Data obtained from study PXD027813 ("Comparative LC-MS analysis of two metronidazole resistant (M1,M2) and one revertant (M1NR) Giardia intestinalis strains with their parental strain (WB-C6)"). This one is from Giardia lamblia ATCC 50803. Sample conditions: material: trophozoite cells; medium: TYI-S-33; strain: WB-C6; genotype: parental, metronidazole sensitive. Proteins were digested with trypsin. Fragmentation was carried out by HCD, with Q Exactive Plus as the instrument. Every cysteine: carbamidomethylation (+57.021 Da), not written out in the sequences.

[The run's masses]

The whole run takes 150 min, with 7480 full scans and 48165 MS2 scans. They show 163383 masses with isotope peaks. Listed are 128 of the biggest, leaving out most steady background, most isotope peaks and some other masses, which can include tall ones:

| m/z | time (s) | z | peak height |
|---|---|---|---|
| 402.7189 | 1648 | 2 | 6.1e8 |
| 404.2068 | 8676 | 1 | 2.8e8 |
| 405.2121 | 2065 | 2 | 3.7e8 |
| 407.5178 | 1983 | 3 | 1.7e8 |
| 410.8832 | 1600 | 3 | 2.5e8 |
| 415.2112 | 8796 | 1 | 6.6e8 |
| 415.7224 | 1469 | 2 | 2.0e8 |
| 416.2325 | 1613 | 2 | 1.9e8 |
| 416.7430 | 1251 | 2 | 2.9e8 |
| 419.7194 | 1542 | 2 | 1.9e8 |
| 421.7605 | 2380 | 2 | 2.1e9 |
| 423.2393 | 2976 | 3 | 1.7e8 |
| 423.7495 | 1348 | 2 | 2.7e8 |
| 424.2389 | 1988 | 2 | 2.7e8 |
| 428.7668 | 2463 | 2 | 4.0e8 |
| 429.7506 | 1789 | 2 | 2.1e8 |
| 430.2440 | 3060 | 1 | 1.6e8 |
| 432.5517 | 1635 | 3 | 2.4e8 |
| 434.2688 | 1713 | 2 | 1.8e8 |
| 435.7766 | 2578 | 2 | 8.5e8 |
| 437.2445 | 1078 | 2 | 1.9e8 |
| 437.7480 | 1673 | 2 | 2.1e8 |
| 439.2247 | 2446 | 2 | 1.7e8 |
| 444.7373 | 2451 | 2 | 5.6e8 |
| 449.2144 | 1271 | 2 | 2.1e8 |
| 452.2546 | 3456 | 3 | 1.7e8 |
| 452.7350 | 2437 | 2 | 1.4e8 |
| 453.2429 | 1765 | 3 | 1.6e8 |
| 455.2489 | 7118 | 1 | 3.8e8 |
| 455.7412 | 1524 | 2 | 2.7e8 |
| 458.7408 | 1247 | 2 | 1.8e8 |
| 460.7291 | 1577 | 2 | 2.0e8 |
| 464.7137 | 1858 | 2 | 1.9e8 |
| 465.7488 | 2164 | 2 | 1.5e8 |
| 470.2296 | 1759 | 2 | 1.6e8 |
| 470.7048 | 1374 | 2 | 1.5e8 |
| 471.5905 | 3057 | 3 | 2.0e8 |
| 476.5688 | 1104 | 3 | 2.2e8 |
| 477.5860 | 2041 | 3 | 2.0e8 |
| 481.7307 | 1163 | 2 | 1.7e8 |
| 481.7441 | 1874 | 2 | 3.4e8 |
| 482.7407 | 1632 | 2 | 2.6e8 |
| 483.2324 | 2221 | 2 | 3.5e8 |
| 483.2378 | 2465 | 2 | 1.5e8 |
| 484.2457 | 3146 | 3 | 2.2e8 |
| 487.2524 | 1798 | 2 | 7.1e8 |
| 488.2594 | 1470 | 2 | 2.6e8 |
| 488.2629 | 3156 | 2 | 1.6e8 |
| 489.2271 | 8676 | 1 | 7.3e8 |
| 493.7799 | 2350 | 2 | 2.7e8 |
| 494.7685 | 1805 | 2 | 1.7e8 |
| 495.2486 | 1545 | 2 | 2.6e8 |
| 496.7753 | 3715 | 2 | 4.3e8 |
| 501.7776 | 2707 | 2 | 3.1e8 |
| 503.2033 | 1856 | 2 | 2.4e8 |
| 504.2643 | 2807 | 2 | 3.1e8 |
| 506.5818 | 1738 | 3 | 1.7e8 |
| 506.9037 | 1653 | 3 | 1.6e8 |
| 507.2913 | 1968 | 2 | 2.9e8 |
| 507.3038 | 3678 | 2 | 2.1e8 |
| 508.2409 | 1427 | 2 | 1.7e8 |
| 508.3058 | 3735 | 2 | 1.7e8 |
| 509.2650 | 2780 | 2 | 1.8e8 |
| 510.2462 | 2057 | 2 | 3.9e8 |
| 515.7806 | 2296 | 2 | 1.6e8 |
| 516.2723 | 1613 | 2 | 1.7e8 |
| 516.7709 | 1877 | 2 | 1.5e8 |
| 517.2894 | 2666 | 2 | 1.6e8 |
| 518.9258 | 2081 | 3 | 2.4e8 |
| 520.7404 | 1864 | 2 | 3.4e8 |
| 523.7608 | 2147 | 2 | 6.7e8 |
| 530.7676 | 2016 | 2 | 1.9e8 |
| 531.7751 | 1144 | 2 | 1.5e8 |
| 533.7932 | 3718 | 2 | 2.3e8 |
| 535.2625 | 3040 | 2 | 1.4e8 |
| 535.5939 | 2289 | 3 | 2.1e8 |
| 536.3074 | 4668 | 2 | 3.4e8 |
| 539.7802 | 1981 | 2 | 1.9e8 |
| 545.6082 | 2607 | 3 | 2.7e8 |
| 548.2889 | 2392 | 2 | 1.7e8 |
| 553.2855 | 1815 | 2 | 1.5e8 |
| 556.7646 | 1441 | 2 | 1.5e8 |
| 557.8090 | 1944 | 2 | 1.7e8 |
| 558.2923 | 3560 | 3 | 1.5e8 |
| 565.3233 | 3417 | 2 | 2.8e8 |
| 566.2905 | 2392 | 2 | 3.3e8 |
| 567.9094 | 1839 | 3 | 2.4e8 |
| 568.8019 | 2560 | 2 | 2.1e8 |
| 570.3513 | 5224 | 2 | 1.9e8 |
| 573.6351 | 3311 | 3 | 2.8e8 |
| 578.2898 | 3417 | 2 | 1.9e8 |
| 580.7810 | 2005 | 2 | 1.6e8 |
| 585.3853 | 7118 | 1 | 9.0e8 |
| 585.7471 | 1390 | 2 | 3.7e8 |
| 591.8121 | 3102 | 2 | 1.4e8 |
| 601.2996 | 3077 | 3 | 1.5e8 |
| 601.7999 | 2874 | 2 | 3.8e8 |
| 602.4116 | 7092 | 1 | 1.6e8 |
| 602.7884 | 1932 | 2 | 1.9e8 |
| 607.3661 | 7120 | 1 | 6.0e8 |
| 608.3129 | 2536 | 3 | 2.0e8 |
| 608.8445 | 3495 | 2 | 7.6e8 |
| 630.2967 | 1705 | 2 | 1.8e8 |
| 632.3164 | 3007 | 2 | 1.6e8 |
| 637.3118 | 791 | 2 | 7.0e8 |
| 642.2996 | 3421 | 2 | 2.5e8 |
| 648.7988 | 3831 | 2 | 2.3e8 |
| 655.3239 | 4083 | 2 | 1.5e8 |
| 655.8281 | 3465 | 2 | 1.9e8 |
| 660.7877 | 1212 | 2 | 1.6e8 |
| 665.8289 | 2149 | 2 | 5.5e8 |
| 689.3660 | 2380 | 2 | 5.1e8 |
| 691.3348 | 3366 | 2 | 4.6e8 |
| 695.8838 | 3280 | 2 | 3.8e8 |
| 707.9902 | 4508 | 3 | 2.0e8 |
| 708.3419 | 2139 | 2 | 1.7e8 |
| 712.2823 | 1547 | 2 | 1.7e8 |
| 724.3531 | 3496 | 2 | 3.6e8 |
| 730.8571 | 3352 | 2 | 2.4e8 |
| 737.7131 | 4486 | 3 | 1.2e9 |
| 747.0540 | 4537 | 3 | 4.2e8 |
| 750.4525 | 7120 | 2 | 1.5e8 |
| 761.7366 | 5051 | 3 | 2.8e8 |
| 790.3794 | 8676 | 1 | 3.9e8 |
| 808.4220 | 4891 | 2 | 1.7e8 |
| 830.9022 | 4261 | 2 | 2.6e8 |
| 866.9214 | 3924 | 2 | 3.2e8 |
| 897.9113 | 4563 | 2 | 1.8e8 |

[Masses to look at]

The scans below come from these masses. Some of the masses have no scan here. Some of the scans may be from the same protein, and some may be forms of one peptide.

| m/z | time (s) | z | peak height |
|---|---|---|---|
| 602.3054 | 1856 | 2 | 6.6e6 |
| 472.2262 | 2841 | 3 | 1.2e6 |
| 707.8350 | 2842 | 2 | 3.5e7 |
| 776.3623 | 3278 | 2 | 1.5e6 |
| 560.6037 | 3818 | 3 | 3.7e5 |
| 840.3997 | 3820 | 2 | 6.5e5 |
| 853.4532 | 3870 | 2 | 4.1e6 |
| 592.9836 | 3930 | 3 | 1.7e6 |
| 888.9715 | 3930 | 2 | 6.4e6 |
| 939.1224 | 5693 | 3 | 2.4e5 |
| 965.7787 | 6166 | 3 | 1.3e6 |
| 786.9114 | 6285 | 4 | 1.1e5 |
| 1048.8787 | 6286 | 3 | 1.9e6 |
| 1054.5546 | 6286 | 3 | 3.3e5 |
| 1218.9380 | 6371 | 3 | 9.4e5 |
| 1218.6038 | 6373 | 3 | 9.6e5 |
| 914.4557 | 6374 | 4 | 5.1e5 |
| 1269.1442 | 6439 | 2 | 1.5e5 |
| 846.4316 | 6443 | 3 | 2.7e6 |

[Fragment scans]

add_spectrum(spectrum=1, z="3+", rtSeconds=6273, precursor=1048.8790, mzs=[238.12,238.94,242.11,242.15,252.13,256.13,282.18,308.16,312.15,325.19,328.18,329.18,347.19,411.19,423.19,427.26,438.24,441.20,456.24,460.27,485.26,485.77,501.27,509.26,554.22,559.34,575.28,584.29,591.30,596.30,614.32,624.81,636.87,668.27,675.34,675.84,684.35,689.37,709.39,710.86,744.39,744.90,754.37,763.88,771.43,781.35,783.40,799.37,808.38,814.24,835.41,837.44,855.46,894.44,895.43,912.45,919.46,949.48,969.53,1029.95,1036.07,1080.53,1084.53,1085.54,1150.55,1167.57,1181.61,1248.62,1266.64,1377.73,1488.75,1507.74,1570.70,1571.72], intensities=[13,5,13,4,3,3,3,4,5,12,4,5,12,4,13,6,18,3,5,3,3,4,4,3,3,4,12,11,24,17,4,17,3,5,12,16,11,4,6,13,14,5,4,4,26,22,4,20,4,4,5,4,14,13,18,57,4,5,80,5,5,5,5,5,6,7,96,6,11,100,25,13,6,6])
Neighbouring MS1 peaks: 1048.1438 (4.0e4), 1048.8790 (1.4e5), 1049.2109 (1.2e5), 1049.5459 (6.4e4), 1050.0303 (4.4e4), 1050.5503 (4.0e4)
Peaks accounted for: int(PAS-H2O) at 238.12 | int(IQ) at 242.15 | int(PAS) at 256.13 | int(LPA) at 282.18 | b3-H2O at 308.16 | int(PVD) at 312.15 | int(QPV) at 325.19 | int(DVI) at 328.18 | y3-H2O at 329.18 | y3 at 347.19 | int(PDPT) at 411.19 | b4-H2O at 423.19 | b4 at 441.20 | y4 at 460.27 | y9++ at 485.26 | y9++ M+1 at 485.77 | b5-H2O at 554.22 | y5 at 559.34 | y11++ at 591.30 | b6-H2O at 668.27 | y13++ at 689.37 | y14-H2O++ at 744.39 | y7 at 771.43 | b7-H2O at 781.35 | b7 at 799.37 | y8-NH3 at 855.46 | b8-H2O at 894.44 | b8-NH3 at 895.43 | b8 at 912.45 | y9 at 969.53 | b10 at 1080.53 | y10 at 1084.53 | y10 M+1 at 1085.54 | b11-NH3 at 1150.55 | b11 at 1167.57 | y11 at 1181.61 | b12-H2O at 1248.62 | b12 at 1266.64 | y13 at 1377.73 | y14-NH3 at 1488.75 | b15-H2O at 1507.74
Proposed peptide: EPVDMNILPASVTASIQPVPDPTPDVIAEK at M+1
Confidence: high, 90%
Runners-up: nothing close
Protein: Kinase, NEK (GL50803_0011390, A8BH18)

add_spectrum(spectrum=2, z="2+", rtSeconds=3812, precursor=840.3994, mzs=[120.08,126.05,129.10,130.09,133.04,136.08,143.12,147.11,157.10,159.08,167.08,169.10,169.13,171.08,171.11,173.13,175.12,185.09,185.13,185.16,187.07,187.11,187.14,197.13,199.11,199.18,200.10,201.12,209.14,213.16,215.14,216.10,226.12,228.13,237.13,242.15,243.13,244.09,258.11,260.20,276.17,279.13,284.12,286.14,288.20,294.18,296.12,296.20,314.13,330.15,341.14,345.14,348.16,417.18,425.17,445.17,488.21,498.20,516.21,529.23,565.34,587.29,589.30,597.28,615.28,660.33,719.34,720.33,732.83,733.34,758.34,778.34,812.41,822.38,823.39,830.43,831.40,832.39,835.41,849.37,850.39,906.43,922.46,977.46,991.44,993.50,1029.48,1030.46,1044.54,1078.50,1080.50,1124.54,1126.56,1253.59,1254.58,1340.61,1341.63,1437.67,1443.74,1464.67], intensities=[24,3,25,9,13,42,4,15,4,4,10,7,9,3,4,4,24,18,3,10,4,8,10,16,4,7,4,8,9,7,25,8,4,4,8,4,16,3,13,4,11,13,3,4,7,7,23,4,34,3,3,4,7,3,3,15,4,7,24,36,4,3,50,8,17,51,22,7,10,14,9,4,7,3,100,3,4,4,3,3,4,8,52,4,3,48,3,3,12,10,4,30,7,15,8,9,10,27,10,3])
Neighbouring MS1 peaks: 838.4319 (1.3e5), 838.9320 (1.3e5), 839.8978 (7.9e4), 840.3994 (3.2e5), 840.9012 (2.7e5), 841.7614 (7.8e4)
Peaks accounted for: imm Y at 136.08 | int(AV-CO) at 143.12 | int(PS-CO) at 157.10 | int(PS-H2O) at 167.08 | int(AP) at 169.10 | int(AV) at 171.11 | y1 at 175.12 | int(PS) at 185.09 | a2 at 215.14 | b2 at 243.13 | y2 at 276.17 | int(EPS-H2O) at 296.12 | int(EPS) at 314.13 | int(PSEM) at 445.17 | int(PSEMA) at 516.21 | y5 at 589.30 | int(PSEMAV) at 615.28 | y6 at 660.33 | y13++ at 719.34 | b7 at 758.34 | y7 at 823.39 | parent-H2O++ at 831.40 | y8 at 922.46 | y9 at 993.50 | y10 at 1124.54 | y11 at 1253.59 | y12 at 1340.61 | y12 M+1 at 1341.63 | y13 at 1437.67
Proposed peptide: LEPSEMAVYAPSETR
Confidence: very high, 99%
Runners-up: nothing close
Protein: Kinase, NEK (GL50803_0011390, A8BH18)

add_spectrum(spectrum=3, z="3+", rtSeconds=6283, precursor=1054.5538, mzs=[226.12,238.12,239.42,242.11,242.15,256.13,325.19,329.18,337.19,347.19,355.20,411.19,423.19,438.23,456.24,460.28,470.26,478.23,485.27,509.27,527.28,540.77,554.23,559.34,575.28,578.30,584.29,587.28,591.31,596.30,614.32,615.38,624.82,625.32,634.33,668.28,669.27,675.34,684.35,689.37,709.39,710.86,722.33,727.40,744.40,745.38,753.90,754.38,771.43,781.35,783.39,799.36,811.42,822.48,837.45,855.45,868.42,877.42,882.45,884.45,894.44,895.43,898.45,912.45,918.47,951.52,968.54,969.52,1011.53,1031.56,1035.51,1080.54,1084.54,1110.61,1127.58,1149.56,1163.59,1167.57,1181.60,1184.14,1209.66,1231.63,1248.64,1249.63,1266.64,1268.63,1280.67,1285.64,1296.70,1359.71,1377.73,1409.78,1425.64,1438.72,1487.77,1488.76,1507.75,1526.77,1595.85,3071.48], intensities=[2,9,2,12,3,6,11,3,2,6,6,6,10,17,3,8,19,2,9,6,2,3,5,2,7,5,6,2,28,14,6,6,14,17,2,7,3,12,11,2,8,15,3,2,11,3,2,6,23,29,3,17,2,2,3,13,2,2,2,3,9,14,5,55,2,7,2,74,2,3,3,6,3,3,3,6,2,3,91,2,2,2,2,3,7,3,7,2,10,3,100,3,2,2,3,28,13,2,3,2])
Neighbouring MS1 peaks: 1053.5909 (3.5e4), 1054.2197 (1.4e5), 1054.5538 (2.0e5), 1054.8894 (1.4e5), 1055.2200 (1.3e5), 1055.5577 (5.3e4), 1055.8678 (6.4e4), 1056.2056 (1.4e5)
Peaks accounted for: int(PAS-H2O) at 238.12 | int(QP(ox)) at 242.11 | int(IQ) at 242.15 | int(PAS) at 256.13 | y3-H2O at 329.18 | y3 at 347.19 | int(IQP(ox)) at 355.20 | int(PDPT) at 411.19 | b4-H2O at 423.19 | int(QP(ox)VP) at 438.23 | int(PASVT) at 456.24 | y4 at 460.28 | y9++ at 485.27 | int(PASVTA) at 527.28 | b5-H2O at 554.23 | y5 at 559.34 | y11++ at 591.31 | int(PDVIAE) at 625.32 | b6-H2O at 668.28 | y7 at 771.43 | b7-H2O at 781.35 | b7 at 799.36 | y8-NH3 at 855.45 | a8 at 884.45 | b8-H2O at 894.44 | b8 at 912.45 | y9-H2O at 951.52 | y9 at 969.52 | b10 at 1080.54 | y10 at 1084.54 | b11-H2O at 1149.56 | y11-H2O at 1163.59 | b11 at 1167.57 | y11 at 1181.60 | b12-H2O at 1248.64 | b12-H2O M+1 at 1249.63 | b12 at 1266.64 | y12 at 1280.67 | b14 at 1438.72 | b15-H2O at 1507.75
Proposed peptide: EPVDMNILPASVTASIQP(ox)VPDPTPDVIAEK at M+2
Confidence: high, 90%
Runners-up: nothing close
Protein: Kinase, NEK (GL50803_0011390, A8BH18)

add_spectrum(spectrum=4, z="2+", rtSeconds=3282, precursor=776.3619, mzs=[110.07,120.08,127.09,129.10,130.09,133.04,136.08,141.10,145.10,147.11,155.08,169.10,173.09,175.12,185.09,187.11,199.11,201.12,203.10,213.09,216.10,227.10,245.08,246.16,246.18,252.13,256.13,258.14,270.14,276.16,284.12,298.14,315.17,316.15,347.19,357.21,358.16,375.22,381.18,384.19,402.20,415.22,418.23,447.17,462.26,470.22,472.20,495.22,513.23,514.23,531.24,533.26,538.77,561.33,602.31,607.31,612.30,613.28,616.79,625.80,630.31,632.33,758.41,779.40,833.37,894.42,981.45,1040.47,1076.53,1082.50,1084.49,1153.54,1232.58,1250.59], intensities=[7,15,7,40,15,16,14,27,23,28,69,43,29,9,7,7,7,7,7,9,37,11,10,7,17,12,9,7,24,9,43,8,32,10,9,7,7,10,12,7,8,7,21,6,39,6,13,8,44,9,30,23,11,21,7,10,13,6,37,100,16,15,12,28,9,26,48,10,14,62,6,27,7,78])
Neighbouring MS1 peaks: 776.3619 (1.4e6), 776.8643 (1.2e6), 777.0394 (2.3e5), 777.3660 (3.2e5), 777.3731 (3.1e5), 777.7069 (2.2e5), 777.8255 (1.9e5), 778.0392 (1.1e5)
Peaks accounted for: imm F at 120.08 | y1-H2O at 129.10 | y1-NH3 at 130.09 | int(PA-CO) at 141.10 | a2 at 145.10 | y1 at 147.11 | b2-H2O at 155.08 | int(PA) at 169.10 | b2 at 173.09 | int(EP-CO) at 199.11 | int(EP) at 227.10 | int(PAT-H2O) at 252.13 | y2-H2O at 258.14 | int(PAT) at 270.14 | y2 at 276.16 | b3-H2O at 284.12 | int(EPA) at 298.14 | y3 at 347.19 | b4-H2O at 381.18 | y4 at 418.23 | b5 at 470.22 | int(PATSD) at 472.20 | y5 at 533.26 | y12-H2O++ at 616.79 | y12++ at 625.80 | y6 at 632.33 | y7 at 779.40 | y8 at 894.42 | y9 at 981.45 | y10 at 1082.50 | y11 at 1153.54 | y12-H2O at 1232.58 | y12 at 1250.59
Proposed peptide: ATEPATSDFVDAAEK
Confidence: very high, 99%
Runners-up: nothing close
Protein: Kinase, NEK (GL50803_0011390, A8BH18)

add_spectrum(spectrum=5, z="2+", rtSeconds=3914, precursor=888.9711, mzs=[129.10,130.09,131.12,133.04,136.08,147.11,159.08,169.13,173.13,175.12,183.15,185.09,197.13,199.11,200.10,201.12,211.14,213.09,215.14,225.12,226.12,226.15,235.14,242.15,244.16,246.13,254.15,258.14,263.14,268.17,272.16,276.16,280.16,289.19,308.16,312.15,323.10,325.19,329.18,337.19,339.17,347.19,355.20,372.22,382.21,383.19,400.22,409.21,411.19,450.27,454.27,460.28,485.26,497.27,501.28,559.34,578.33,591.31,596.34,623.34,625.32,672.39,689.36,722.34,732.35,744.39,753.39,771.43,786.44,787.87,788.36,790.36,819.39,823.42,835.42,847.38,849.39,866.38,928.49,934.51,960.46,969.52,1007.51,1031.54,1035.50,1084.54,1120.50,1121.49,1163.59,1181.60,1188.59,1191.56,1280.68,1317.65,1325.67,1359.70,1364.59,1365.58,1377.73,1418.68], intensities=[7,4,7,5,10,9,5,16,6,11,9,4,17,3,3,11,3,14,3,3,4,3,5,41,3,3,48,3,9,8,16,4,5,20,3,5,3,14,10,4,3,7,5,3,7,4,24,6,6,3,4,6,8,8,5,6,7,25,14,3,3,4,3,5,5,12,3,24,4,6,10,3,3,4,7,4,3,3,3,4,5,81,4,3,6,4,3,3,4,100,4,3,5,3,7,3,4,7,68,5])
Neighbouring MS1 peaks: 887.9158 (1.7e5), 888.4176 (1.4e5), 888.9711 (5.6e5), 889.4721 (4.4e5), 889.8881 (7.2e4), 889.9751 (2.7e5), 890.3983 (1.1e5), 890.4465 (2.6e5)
Peaks accounted for: y1-H2O at 129.10 | y1-NH3 at 130.09 | y1 at 147.11 | b2 at 159.08 | int(PV-CO) at 169.13 | int(SI-CO) at 173.13 | int(PD-CO) at 185.09 | int(PV) at 197.13 | int(PT) at 199.11 | int(SI) at 201.12 | int(PD) at 213.09 | int(QP) at 226.12 | int(IQ) at 242.15 | a3 at 244.16 | b3-H2O at 254.15 | y2-H2O at 258.14 | b3 at 272.16 | y2 at 276.16 | int(VPD) at 312.15 | int(QPV) at 325.19 | y3-H2O at 329.18 | y3 at 347.19 | a4 at 372.22 | b4-H2O at 382.21 | b4-NH3 at 383.19 | b4 at 400.22 | int(PVPD) at 409.21 | int(PDPT) at 411.19 | y4 at 460.28 | y9++ at 485.26 | b5 at 497.27 | y5 at 559.34 | b6-H2O at 578.33 | y11++ at 591.31 | b6 at 596.34 | int(PTPDVI) at 623.34 | int(PDVIAE) at 625.32 | y13++ at 689.36 | y14-H2O++ at 744.39 | y14++ at 753.39 | y7 at 771.43 | y9 at 969.52 | y10 at 1084.54 | y11-H2O at 1163.59 | y11 at 1181.60 | y12 at 1280.68 | b13 at 1317.65 | y13 at 1377.73
Proposed peptide: ASIQPVPDPTPDVIAEK
Confidence: very high, 99%
Runners-up: nothing close
Protein: Kinase, NEK (GL50803_0011390, A8BH18)

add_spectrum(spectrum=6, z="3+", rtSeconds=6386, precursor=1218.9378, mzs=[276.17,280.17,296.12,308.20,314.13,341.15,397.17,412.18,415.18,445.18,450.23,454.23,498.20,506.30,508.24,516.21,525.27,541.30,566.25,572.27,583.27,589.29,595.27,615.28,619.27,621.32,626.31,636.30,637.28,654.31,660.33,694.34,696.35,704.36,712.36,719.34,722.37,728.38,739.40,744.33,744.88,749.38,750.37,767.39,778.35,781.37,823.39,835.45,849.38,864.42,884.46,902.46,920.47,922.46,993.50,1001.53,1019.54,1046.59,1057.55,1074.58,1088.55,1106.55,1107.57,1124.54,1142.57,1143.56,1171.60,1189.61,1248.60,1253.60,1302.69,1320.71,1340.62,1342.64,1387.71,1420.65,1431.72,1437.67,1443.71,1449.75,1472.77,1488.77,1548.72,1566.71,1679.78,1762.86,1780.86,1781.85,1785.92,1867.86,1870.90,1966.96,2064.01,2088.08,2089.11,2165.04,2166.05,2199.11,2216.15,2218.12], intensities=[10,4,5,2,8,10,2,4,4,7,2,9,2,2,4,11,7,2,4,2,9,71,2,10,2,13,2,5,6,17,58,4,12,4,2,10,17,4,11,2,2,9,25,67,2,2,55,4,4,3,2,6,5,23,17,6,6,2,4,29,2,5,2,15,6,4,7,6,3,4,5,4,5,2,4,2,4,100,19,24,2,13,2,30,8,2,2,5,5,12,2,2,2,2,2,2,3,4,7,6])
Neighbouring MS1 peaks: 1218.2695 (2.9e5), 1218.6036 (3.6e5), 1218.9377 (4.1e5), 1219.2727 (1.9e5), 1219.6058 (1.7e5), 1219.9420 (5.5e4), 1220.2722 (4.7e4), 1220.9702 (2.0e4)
Peaks accounted for: y2 at 276.17 | int(PTD-H2O) at 296.12 | int(LPP) at 308.20 | int(PTD) at 314.13 | int(PEN) at 341.15 | b4 at 412.18 | int(PTDT) at 415.18 | int(PSEM) at 445.18 | int(PENL) at 454.23 | int(PPLPT) at 506.30 | b5-NH3 at 508.24 | int(PSEMA) at 516.21 | b5 at 525.27 | y5-NH3 at 572.27 | int(PENLE) at 583.27 | y5 at 589.29 | int(PSEMAV) at 615.28 | int(PPLPTD) at 621.32 | a6 at 626.31 | b6-H2O at 636.30 | b6-NH3 at 637.28 | b6 at 654.31 | y6 at 660.33 | int(PENLEL) at 696.35 | y13++ at 719.34 | a7 at 739.40 | b7-H2O at 749.38 | b7-NH3 at 750.37 | b7 at 767.39 | y7 at 823.39 | y8 at 922.46 | y9 at 993.50 | a10 at 1046.59 | b10-NH3 at 1057.55 | b10 at 1074.58 | y10 at 1124.54 | y12 at 1340.62 | b13 at 1387.71 | y13-NH3 at 1420.65 | y13 at 1437.67 | y27++ at 1443.71 | b14 at 1488.77 | y14 at 1566.71 | y15 at 1679.78 | b17 at 1785.92 | y17 at 1867.86 | y20 at 2165.04 | y20 M+1 at 2166.05 | b21-NH3 at 2199.11 | b21 at 2216.15
Proposed peptide: APENLELPPLPTDTPTVSTLEPSEMAVYAPSETR at M+2
Confidence: very high, 99%
Runners-up: nothing close
Protein: Kinase, NEK (GL50803_0011390, A8BH18)

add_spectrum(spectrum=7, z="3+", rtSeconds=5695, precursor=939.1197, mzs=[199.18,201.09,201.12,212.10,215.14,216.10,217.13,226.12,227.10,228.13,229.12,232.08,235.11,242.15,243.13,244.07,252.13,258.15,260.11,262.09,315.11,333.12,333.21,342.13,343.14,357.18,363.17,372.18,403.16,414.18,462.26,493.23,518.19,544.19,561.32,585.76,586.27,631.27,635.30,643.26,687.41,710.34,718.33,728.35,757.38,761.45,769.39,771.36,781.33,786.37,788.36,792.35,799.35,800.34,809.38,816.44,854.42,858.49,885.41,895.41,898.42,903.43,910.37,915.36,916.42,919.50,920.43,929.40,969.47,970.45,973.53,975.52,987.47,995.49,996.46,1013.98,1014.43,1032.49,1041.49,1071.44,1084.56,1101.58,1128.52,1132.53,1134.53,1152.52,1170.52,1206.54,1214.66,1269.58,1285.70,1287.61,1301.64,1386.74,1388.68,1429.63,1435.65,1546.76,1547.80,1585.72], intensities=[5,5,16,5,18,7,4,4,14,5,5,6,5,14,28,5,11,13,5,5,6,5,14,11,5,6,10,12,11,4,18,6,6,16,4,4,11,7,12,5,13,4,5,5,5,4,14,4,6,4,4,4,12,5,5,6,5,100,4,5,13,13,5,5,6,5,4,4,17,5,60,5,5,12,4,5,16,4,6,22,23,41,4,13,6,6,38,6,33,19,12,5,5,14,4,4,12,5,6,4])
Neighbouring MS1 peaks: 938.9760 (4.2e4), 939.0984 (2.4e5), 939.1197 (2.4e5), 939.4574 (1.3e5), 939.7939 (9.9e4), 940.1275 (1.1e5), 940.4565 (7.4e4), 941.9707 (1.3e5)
Peaks accounted for: int(SL) at 201.12 | a2 at 215.14 | int(EP) at 227.10 | int(VE) at 229.12 | int(LQ) at 242.15 | b2 at 243.13 | int(CT-H2O) at 244.07 | int(VC) at 260.11 | int(CT) at 262.09 | int(CTA-H2O) at 315.11 | int(CTA) at 333.12 | y3 at 333.21 | int(PED) at 342.13 | int(LQD) at 357.18 | b3 at 372.18 | y4 at 462.26 | int(PEDSD) at 544.19 | y5 at 561.32 | int(PEDSDV) at 643.26 | y7 at 761.45 | b7 at 800.34 | y8 at 858.49 | b8 at 915.36 | y9 at 973.53 | b9 at 1014.43 | b10 at 1071.44 | y10-NH3 at 1084.56 | y10 at 1101.58 | b11-H2O at 1152.52 | b11 at 1170.52 | y11 at 1214.66 | b12 at 1269.58 | y12 at 1285.70 | y13 at 1386.74 | b13 at 1429.63 | y14 at 1546.76
Proposed peptide: LEEPEDSDVGVVCTALQDPSLVESVK
Confidence: very high, 99%
Runners-up: nothing close
Protein: Kinase, NEK (GL50803_0011390, A8BH18)

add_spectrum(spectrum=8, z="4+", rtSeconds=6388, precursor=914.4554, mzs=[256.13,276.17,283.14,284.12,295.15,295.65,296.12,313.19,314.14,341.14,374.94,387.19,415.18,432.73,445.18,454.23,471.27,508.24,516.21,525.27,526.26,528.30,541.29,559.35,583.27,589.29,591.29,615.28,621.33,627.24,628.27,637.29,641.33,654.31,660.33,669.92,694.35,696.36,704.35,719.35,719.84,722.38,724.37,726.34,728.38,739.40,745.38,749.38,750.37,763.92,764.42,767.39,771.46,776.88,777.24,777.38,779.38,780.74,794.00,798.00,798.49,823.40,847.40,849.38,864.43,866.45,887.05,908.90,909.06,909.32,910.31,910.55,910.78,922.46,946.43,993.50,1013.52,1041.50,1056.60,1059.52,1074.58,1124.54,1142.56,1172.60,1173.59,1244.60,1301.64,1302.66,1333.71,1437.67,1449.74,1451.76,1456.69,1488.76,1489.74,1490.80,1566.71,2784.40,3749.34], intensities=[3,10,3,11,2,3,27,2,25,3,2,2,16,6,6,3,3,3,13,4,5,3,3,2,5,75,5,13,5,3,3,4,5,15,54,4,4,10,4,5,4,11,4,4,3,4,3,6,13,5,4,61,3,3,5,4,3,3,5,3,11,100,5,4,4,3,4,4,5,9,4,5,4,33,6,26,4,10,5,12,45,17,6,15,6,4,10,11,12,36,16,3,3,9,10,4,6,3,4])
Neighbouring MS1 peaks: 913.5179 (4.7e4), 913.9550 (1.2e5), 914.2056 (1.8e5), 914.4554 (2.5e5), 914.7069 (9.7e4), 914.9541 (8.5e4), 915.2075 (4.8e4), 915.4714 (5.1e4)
Peaks accounted for: int(APS) at 256.13 | y2 at 276.17 | y5++ at 295.15 | int(PTD-H2O) at 296.12 | int(PTD) at 314.14 | int(PEN) at 341.14 | int(PTDT) at 415.18 | int(PSEM) at 445.18 | int(PENL) at 454.23 | b5-NH3 at 508.24 | int(PSEMA) at 516.21 | b5 at 525.27 | int(PENLE) at 583.27 | y5 at 589.29 | int(PSEMAV) at 615.28 | int(PPLPTD) at 621.33 | b6 at 654.31 | y6 at 660.33 | int(PENLEL) at 696.36 | y13++ at 719.35 | b7-H2O at 749.38 | b7-NH3 at 750.37 | b7 at 767.39 | y7 at 823.40 | y8 at 922.46 | y9 at 993.50 | b10 at 1074.58 | y10 at 1124.54 | y13 at 1437.67 | b14 at 1488.76 | y14 at 1566.71
Proposed peptide: APENLELPPLPTDTPTVSTLEPSEMAVYAPSETR at M+2
Confidence: high, 90%
Runners-up: nothing close
Protein: Kinase, NEK (GL50803_0011390, A8BH18)

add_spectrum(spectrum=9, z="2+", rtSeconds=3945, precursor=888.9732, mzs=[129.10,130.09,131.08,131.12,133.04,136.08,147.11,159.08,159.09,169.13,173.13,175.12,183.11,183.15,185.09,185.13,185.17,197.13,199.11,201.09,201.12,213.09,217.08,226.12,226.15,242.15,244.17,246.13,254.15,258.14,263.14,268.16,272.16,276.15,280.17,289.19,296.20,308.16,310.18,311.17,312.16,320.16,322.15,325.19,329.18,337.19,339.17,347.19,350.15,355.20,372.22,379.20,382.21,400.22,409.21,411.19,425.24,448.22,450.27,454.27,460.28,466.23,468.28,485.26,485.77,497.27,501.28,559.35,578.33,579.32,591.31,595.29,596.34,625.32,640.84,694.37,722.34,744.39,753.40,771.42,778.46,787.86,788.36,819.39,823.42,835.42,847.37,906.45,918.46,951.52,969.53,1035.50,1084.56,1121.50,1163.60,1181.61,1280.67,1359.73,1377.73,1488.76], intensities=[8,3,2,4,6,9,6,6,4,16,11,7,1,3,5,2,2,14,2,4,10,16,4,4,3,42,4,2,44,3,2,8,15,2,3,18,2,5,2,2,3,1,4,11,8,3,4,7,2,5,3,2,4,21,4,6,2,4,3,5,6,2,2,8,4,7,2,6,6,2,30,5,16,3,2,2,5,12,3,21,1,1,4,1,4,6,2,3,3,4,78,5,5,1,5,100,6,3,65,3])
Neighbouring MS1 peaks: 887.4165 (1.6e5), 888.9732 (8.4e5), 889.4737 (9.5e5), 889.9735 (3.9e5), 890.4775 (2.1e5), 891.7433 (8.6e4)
Same precursor as scan 5. Recurring here: that scan's y9, y9++, y10, y11, y11++, y12, y13 and y14++.
Peaks accounted for: y1-H2O at 129.10 | y1-NH3 at 130.09 | a2 at 131.08 | y1 at 147.11 | b2 at 159.08 | int(PV-CO) at 169.13 | int(SI-CO) at 173.13 | int(SI-H2O) at 183.11 | int(PD-CO) at 185.09 | int(IA) at 185.13 | int(PV) at 197.13 | int(PT) at 199.11 | int(AE) at 201.09 | int(SI) at 201.12 | int(PD) at 213.09 | int(QP) at 226.12 | int(IQ) at 242.15 | a3 at 244.17 | b3-H2O at 254.15 | y2-H2O at 258.14 | b3 at 272.16 | y2 at 276.15 | int(VPD) at 312.16 | int(QPV) at 325.19 | y3-H2O at 329.18 | y3 at 347.19 | a4 at 372.22 | b4-H2O at 382.21 | b4 at 400.22 | int(PVPD) at 409.21 | int(PDPT) at 411.19 | int(PDVI) at 425.24 | y4 at 460.28 | y9++ at 485.26 | b5 at 497.27 | y5 at 559.35 | b6-H2O at 578.33 | y11++ at 591.31 | b6 at 596.34 | int(PDVIAE) at 625.32 | y12++ at 640.84 | y14-H2O++ at 744.39 | y14++ at 753.40 | y7 at 771.42 | y9-H2O at 951.52 | y9 at 969.53 | y10 at 1084.56 | y11-H2O at 1163.60 | y11 at 1181.61 | y12 at 1280.67 | y13-H2O at 1359.73 | y13 at 1377.73 | y14-NH3 at 1488.76
Proposed peptide: ASIQPVPDPTPDVIAEK
Confidence: very high, 99%
Runners-up: nothing close
Protein: Kinase, NEK (GL50803_0011390, A8BH18)

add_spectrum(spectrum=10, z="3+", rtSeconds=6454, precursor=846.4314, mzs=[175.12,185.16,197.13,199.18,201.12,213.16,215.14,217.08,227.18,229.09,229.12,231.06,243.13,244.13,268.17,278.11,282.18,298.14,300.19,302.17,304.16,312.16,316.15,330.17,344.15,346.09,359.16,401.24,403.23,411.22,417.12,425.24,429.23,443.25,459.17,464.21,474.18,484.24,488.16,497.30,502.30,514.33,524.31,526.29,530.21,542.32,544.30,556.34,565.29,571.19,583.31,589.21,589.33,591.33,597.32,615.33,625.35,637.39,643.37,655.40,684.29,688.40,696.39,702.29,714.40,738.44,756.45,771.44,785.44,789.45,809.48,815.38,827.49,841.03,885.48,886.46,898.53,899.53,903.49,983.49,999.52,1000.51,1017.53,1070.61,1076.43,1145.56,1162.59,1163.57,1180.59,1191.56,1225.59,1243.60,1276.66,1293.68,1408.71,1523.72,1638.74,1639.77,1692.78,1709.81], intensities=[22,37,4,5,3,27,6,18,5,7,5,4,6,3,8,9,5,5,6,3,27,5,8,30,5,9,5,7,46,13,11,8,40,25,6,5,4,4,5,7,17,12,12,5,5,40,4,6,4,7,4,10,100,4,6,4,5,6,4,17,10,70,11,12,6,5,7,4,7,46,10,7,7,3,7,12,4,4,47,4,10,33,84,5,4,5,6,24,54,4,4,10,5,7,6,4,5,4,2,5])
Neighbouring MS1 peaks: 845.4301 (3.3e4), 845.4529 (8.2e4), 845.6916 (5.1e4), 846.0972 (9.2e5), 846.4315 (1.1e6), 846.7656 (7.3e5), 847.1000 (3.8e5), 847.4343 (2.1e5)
Peaks accounted for: y1 at 175.12 | a2 at 185.16 | int(IT-H2O) at 197.13 | int(II-CO) at 199.18 | int(TV) at 201.12 | b2 at 213.16 | int(IT) at 215.14 | int(SE) at 217.08 | int(II) at 227.18 | int(NN) at 229.09 | int(DL) at 229.12 | int(DD) at 231.06 | int(EI) at 243.13 | int(TAA) at 244.13 | int(YN) at 278.11 | b3-H2O at 282.18 | int(VSE-H2O) at 298.14 | b3 at 300.19 | y2 at 304.16 | int(SEI-H2O) at 312.16 | int(VSE) at 316.15 | int(SEI) at 330.17 | int(DDL) at 344.15 | int(DDD) at 346.09 | int(TAAD) at 359.16 | a4 at 401.24 | y3 at 403.23 | b4-H2O at 411.22 | int(ADDD) at 417.12 | b4 at 429.23 | int(SEII) at 443.25 | int(DDDL) at 459.17 | y4 at 502.30 | a5 at 514.33 | b5-H2O at 524.31 | b5 at 542.32 | y5 at 589.33 | b6-H2O at 637.39 | b6 at 655.40 | y6 at 688.40 | b7-H2O at 738.44 | b7 at 756.45 | y7-H2O at 771.44 | y7 at 789.45 | b8-H2O at 809.48 | b8 at 827.49 | y8-H2O at 885.48 | y8-NH3 at 886.46 | b9 at 898.53 | b9 M+1 at 899.53 | y8 at 903.49 | y9-H2O at 999.52 | y9-NH3 at 1000.51 | y9 at 1017.53 | y10-H2O at 1162.59 | y10-NH3 at 1163.57 | y10 at 1180.59 | b12-H2O at 1225.59 | b12 at 1243.60 | y11-NH3 at 1276.66 | y11 at 1293.68 | y12 at 1408.71 | y15-NH3 at 1692.78 | y15 at 1709.81
Proposed peptide: IVSEIITAADDDLYNNTVSVVER at M+1
Confidence: very high, 99%
Runners-up: nothing close
Protein: Kinase, NEK (GL50803_0011390, A8BH18)

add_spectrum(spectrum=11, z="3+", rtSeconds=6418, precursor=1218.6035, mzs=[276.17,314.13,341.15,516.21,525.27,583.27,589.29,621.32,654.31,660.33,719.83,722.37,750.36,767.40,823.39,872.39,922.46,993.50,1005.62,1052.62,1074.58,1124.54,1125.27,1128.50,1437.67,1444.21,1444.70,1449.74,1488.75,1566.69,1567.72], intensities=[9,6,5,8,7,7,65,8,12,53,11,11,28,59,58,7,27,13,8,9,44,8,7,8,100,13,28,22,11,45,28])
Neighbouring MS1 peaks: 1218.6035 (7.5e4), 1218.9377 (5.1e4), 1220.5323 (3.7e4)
Peaks accounted for: y2 at 276.17 | int(PTD) at 314.13 | int(PSEMA) at 516.21 | b5 at 525.27 | int(PENLE) at 583.27 | y5 at 589.29 | int(PPLPTD) at 621.32 | b6 at 654.31 | y6 at 660.33 | b7-NH3 at 750.36 | b7 at 767.40 | y7 at 823.39 | y8 at 922.46 | y9 at 993.50 | b10 at 1074.58 | y10 at 1124.54 | y13 at 1437.67 | b14 at 1488.75 | y14 at 1566.69
Proposed peptide: APENLELPPLPTDTPTVSTLEPSEMAVYAPSETR at M+1
Confidence: high, 90%
Runners-up: nothing close
Protein: Kinase, NEK (GL50803_0011390, A8BH18)

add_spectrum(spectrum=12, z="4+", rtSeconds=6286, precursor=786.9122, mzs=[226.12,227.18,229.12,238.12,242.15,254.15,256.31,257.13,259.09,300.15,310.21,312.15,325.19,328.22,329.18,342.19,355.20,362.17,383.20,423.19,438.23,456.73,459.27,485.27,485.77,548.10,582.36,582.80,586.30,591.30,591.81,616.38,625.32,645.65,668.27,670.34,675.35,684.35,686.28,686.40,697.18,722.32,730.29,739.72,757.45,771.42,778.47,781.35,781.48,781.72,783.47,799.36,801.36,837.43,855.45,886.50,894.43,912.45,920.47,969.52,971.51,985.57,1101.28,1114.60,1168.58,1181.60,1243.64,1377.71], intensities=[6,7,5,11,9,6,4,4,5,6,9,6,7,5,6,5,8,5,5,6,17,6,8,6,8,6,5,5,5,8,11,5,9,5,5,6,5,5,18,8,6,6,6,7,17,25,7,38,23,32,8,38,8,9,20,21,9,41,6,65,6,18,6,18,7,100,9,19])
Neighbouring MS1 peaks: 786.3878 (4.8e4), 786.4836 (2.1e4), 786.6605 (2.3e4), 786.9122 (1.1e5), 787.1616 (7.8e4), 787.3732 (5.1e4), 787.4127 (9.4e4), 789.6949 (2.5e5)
Peaks accounted for: int(QP) at 226.12 | int(IL) at 227.18 | int(IQ) at 242.15 | int(PVD) at 312.15 | int(QPV) at 325.19 | y3-H2O at 329.18 | int(PASV) at 355.20 | b4-H2O at 423.19 | y9++ at 485.27 | y9++ M+1 at 485.77 | y11-NH3++ at 582.80 | y11++ at 591.30 | y11++ M+1 at 591.81 | int(PDVIAE) at 625.32 | b6-H2O at 668.27 | b6 at 686.28 | y7 at 771.42 | b7-H2O at 781.35 | b7 at 799.36 | y8-NH3 at 855.45 | b8-H2O at 894.43 | b8 at 912.45 | y9 at 969.52 | y11 at 1181.60 | y13 at 1377.71
Proposed peptide: EPVDMNILPASVTASIQPVPDPTPDVIAEK at M+1
Confidence: low, 60%
Runners-up: something unlisted (low, 40%)
Protein: Kinase, NEK (GL50803_0011390, A8BH18), if the peptide is right

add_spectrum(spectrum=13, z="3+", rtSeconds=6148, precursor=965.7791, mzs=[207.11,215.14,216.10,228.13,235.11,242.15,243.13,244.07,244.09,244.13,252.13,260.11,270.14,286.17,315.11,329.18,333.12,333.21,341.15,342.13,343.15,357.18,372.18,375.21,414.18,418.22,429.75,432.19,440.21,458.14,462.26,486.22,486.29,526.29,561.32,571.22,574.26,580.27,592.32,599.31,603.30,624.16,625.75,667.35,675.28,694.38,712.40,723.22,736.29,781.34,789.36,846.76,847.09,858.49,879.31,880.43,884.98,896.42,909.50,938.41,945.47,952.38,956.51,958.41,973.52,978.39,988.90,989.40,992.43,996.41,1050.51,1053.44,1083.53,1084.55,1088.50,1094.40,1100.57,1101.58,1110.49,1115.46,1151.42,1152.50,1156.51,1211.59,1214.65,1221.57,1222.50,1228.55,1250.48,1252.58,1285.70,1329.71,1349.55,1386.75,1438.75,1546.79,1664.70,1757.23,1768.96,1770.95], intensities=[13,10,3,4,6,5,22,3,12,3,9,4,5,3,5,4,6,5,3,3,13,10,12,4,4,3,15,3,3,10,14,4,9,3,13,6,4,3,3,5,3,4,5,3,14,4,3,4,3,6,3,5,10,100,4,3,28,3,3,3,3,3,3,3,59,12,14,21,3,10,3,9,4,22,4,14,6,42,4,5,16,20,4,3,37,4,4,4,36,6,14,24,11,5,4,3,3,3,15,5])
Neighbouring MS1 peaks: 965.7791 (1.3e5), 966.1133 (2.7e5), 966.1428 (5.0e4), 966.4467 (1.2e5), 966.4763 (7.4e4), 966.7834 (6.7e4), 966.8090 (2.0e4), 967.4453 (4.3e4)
Compared with scan 7, this peptide measures about 79.98 Da heavier. Shared peaks include that scan's y5, y8, y9, y10, y11, y12, y13 and y14. Moved by the same mass: scan 7's b9 to 1094.40, b10 to 1151.42, b11 to 1250.48, b12 to 1349.55.
Peaks accounted for: a2 at 215.14 | int(QD-CO) at 216.10 | int(LQ) at 242.15 | b2 at 243.13 | int(QD) at 244.09 | int(VC) at 260.11 | int(TAL) at 286.17 | int(CTA-H2O) at 315.11 | int(CTA) at 333.12 | y3 at 333.21 | int(QDP) at 341.15 | int(PED) at 342.13 | int(LQD) at 357.18 | b3 at 372.18 | y8++ at 429.75 | int(VCTA) at 432.19 | y4 at 462.26 | int(PSLVE) at 526.29 | y5 at 561.32 | b5-H2O at 580.27 | int(PEDS(ph)D) at 624.16 | int(PEDS(ph)DV) at 723.22 | y8 at 858.49 | y9 at 973.52 | b9-H3PO4 at 996.41 | b10-H3PO4 at 1053.44 | y10-NH3 at 1084.55 | b9 at 1094.40 | y10 at 1101.58 | b10 at 1151.42 | b11-H3PO4 at 1152.50 | y11 at 1214.65 | b11 at 1250.48 | y12 at 1285.70 | b12 at 1349.55 | y13 at 1386.75 | y14 at 1546.79
Proposed peptide: LEEPEDS(ph)DVGVVCTALQDPSLVESVK
Confidence: high, 90%
Runners-up: nothing close
Protein: Kinase, NEK (GL50803_0011390, A8BH18)

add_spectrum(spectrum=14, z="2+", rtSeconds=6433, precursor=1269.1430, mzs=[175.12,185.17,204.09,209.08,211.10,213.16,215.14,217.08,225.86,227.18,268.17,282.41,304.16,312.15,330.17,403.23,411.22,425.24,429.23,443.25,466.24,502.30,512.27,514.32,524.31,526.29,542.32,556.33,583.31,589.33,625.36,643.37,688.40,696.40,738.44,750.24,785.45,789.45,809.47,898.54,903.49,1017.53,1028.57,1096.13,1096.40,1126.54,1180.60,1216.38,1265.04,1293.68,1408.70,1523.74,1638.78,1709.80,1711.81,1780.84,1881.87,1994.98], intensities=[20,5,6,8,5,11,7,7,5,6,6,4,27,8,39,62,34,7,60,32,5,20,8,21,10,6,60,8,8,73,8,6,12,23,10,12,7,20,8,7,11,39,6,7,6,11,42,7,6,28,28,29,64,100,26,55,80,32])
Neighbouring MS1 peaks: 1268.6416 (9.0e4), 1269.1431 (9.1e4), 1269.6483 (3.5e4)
Peaks accounted for: y1 at 175.12 | a2 at 185.17 | b2 at 213.16 | int(IT) at 215.14 | int(SE) at 217.08 | int(II) at 227.18 | y2 at 304.16 | int(SEI-H2O) at 312.15 | int(SEI) at 330.17 | y3 at 403.23 | b4-H2O at 411.22 | b4 at 429.23 | int(SEII) at 443.25 | y4 at 502.30 | a5 at 514.32 | b5-H2O at 524.31 | b5 at 542.32 | y5 at 589.33 | y6 at 688.40 | b7-H2O at 738.44 | y7 at 789.45 | b8-H2O at 809.47 | y8 at 903.49 | y9 at 1017.53 | y10 at 1180.60 | y11 at 1293.68 | y12 at 1408.70 | y13 at 1523.74 | y14 at 1638.78 | y15 at 1709.80 | y16 at 1780.84 | y17 at 1881.87 | y18 at 1994.98
Proposed peptide: IVSEIITAADDDLYNNTVSVVER at M+1
Confidence: very high, 99%
Runners-up: nothing close
Protein: Kinase, NEK (GL50803_0011390, A8BH18)

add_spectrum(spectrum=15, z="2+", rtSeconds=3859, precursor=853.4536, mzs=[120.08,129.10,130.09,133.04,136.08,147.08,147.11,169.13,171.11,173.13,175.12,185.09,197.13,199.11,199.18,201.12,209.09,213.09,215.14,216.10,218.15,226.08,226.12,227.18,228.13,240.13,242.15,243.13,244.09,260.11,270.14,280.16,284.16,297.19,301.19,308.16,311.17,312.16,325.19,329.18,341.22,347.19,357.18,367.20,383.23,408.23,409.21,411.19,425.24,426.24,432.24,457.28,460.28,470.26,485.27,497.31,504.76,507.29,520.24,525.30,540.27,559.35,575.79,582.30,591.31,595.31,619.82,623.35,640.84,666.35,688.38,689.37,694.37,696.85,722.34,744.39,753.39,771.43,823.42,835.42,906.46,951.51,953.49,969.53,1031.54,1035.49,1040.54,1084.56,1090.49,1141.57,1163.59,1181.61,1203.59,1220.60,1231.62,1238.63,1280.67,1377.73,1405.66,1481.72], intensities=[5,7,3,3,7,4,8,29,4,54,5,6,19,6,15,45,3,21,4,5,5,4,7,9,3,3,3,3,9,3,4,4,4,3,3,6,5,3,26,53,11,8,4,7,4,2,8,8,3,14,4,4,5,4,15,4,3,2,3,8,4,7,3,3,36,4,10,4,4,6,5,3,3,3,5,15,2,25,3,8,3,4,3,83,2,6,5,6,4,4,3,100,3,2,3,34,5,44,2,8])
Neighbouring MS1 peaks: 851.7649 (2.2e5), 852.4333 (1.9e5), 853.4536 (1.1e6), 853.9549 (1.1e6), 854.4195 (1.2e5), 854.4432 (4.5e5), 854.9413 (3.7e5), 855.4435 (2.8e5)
Against scan 5, the neutral mass is about 71.03 Da lighter. The peaks in common include scan 5's y9++, y10, y11, y11++, y12, y13, y13++ and y14++. Shifted by that mass: that scan's b3 to 201.12 (b2 here), b4 to 329.18 (b3 here), b5 to 426.24 (b4 here), b6 to 525.30 (b5 here).
Peaks accounted for: y1-H2O at 129.10 | y1-NH3 at 130.09 | y1 at 147.11 | int(PV-CO) at 169.13 | int(PT-CO) at 171.11 | a2 at 173.13 | int(PD-CO) at 185.09 | int(PV) at 197.13 | int(PT) at 199.11 | b2 at 201.12 | int(PD) at 213.09 | int(QP) at 226.12 | int(IQ) at 242.15 | a3 at 301.19 | b3-H2O at 311.17 | b3-NH3 at 312.16 | int(QPV) at 325.19 | b3 at 329.18 | y3 at 347.19 | b4-H2O at 408.23 | b4-NH3 at 409.21 | int(PDPT) at 411.19 | int(PDVI) at 425.24 | b4 at 426.24 | y4 at 460.28 | y9++ at 485.27 | a5 at 497.31 | b5-H2O at 507.29 | b5 at 525.30 | y5 at 559.35 | y11-H2O++ at 582.30 | y11++ at 591.31 | y12++ at 640.84 | y13++ at 689.37 | y14-H2O++ at 744.39 | y14++ at 753.39 | y7 at 771.43 | y9-H2O at 951.51 | y9 at 969.53 | y10 at 1084.56 | y11-H2O at 1163.59 | y11 at 1181.61 | y12 at 1280.67 | y13 at 1377.73
Proposed peptide: SIQPVPDPTPDVIAEK
Confidence: very high, 98%
Runners-up: nothing close
Protein: Kinase, NEK (GL50803_0011390, A8BH18)

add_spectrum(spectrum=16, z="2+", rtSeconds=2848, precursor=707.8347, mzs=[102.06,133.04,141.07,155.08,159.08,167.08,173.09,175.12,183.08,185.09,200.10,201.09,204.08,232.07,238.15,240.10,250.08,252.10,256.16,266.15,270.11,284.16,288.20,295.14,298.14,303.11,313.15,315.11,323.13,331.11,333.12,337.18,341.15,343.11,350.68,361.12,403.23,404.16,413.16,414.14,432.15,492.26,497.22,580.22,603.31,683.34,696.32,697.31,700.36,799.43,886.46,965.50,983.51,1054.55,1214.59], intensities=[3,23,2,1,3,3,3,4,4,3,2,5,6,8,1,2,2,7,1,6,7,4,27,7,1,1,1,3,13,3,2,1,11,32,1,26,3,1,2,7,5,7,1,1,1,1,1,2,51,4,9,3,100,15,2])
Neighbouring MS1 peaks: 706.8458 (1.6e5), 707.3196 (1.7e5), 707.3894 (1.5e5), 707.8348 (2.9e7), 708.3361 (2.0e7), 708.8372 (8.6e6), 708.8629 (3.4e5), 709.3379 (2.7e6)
Peaks accounted for: a1 at 102.06 | imm C(cam) at 133.04 | int(PS-H2O) at 167.08 | a2 at 173.09 | y1 at 175.12 | b2-H2O at 183.08 | int(PS) at 185.09 | b2 at 201.09 | int(AC-CO) at 204.08 | int(AC) at 232.07 | int(PSV-H2O) at 266.15 | int(PSV) at 284.16 | y2 at 288.20 | int(PAE) at 298.14 | int(ACA) at 303.11 | a3 at 333.12 | b3-H2O at 343.11 | y6++ at 350.68 | b3 at 361.12 | y3 at 403.23 | a4 at 404.16 | b4-H2O at 414.14 | b4 at 432.15 | y9++ at 492.26 | y5 at 603.31 | y6-NH3 at 683.34 | y6 at 700.36 | y7 at 799.43 | y8 at 886.46 | y9-H2O at 965.50 | y9 at 983.51 | y10 at 1054.55 | y11 at 1214.59
Proposed peptide: EACAPSVPAEDIR
Confidence: very high, 99%
Runners-up: nothing close
Protein: Kinase, NEK (GL50803_0011390, A8BH18)

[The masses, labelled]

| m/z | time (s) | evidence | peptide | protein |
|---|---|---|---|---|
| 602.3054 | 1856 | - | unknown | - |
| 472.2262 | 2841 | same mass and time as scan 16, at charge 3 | EACAPSVPAEDIR | Kinase, NEK (A8BH18) |
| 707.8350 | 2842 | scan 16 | EACAPSVPAEDIR | Kinase, NEK (A8BH18) |
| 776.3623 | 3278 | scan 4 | ATEPATSDFVDAAEK | Kinase, NEK (A8BH18) |
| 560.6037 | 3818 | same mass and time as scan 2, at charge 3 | LEPSEMAVYAPSETR | Kinase, NEK (A8BH18) |
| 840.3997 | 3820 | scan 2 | LEPSEMAVYAPSETR | Kinase, NEK (A8BH18) |
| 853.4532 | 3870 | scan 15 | SIQPVPDPTPDVIAEK | Kinase, NEK (A8BH18) |
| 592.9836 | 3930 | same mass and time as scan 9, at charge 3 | ASIQPVPDPTPDVIAEK | Kinase, NEK (A8BH18) |
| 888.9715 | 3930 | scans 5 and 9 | ASIQPVPDPTPDVIAEK | Kinase, NEK (A8BH18) |
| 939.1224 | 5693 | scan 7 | LEEPEDSDVGVVCTALQDPSLVESVK | Kinase, NEK (A8BH18) |
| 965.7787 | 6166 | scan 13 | LEEPEDS(ph)DVGVVCTALQDPSLVESVK | Kinase, NEK (A8BH18) |
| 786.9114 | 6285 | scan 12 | EPVDMNILPASVTASIQPVPDPTPDVIAEK at M+1 (uncertain) | Kinase, NEK (A8BH18), if the peptide is right |
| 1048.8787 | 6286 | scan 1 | EPVDMNILPASVTASIQPVPDPTPDVIAEK at M+1 | Kinase, NEK (A8BH18) |
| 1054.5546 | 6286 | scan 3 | EPVDMNILPASVTASIQP(ox)VPDPTPDVIAEK at M+2 | Kinase, NEK (A8BH18) |
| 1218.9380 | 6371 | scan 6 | APENLELPPLPTDTPTVSTLEPSEMAVYAPSETR at M+2 | Kinase, NEK (A8BH18) |
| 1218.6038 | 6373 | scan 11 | APENLELPPLPTDTPTVSTLEPSEMAVYAPSETR at M+1 | Kinase, NEK (A8BH18) |
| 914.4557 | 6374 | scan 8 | APENLELPPLPTDTPTVSTLEPSEMAVYAPSETR at M+2 | Kinase, NEK (A8BH18) |
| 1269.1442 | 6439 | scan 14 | IVSEIITAADDDLYNNTVSVVER at M+1 | Kinase, NEK (A8BH18) |
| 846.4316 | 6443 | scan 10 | IVSEIITAADDDLYNNTVSVVER at M+1 | Kinase, NEK (A8BH18) |

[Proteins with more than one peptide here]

- Scans 1, 2, 3, 4, 5, 6, 7, 8, 9, 10, 11, 13, 14, 15 and 16: 9 peptides of Kinase, NEK (GL50803_0011390, A8BH18). These scans cover residues 359-392, 395-409 and 417-508 of its 777 residues. Scan 12 may belong here too.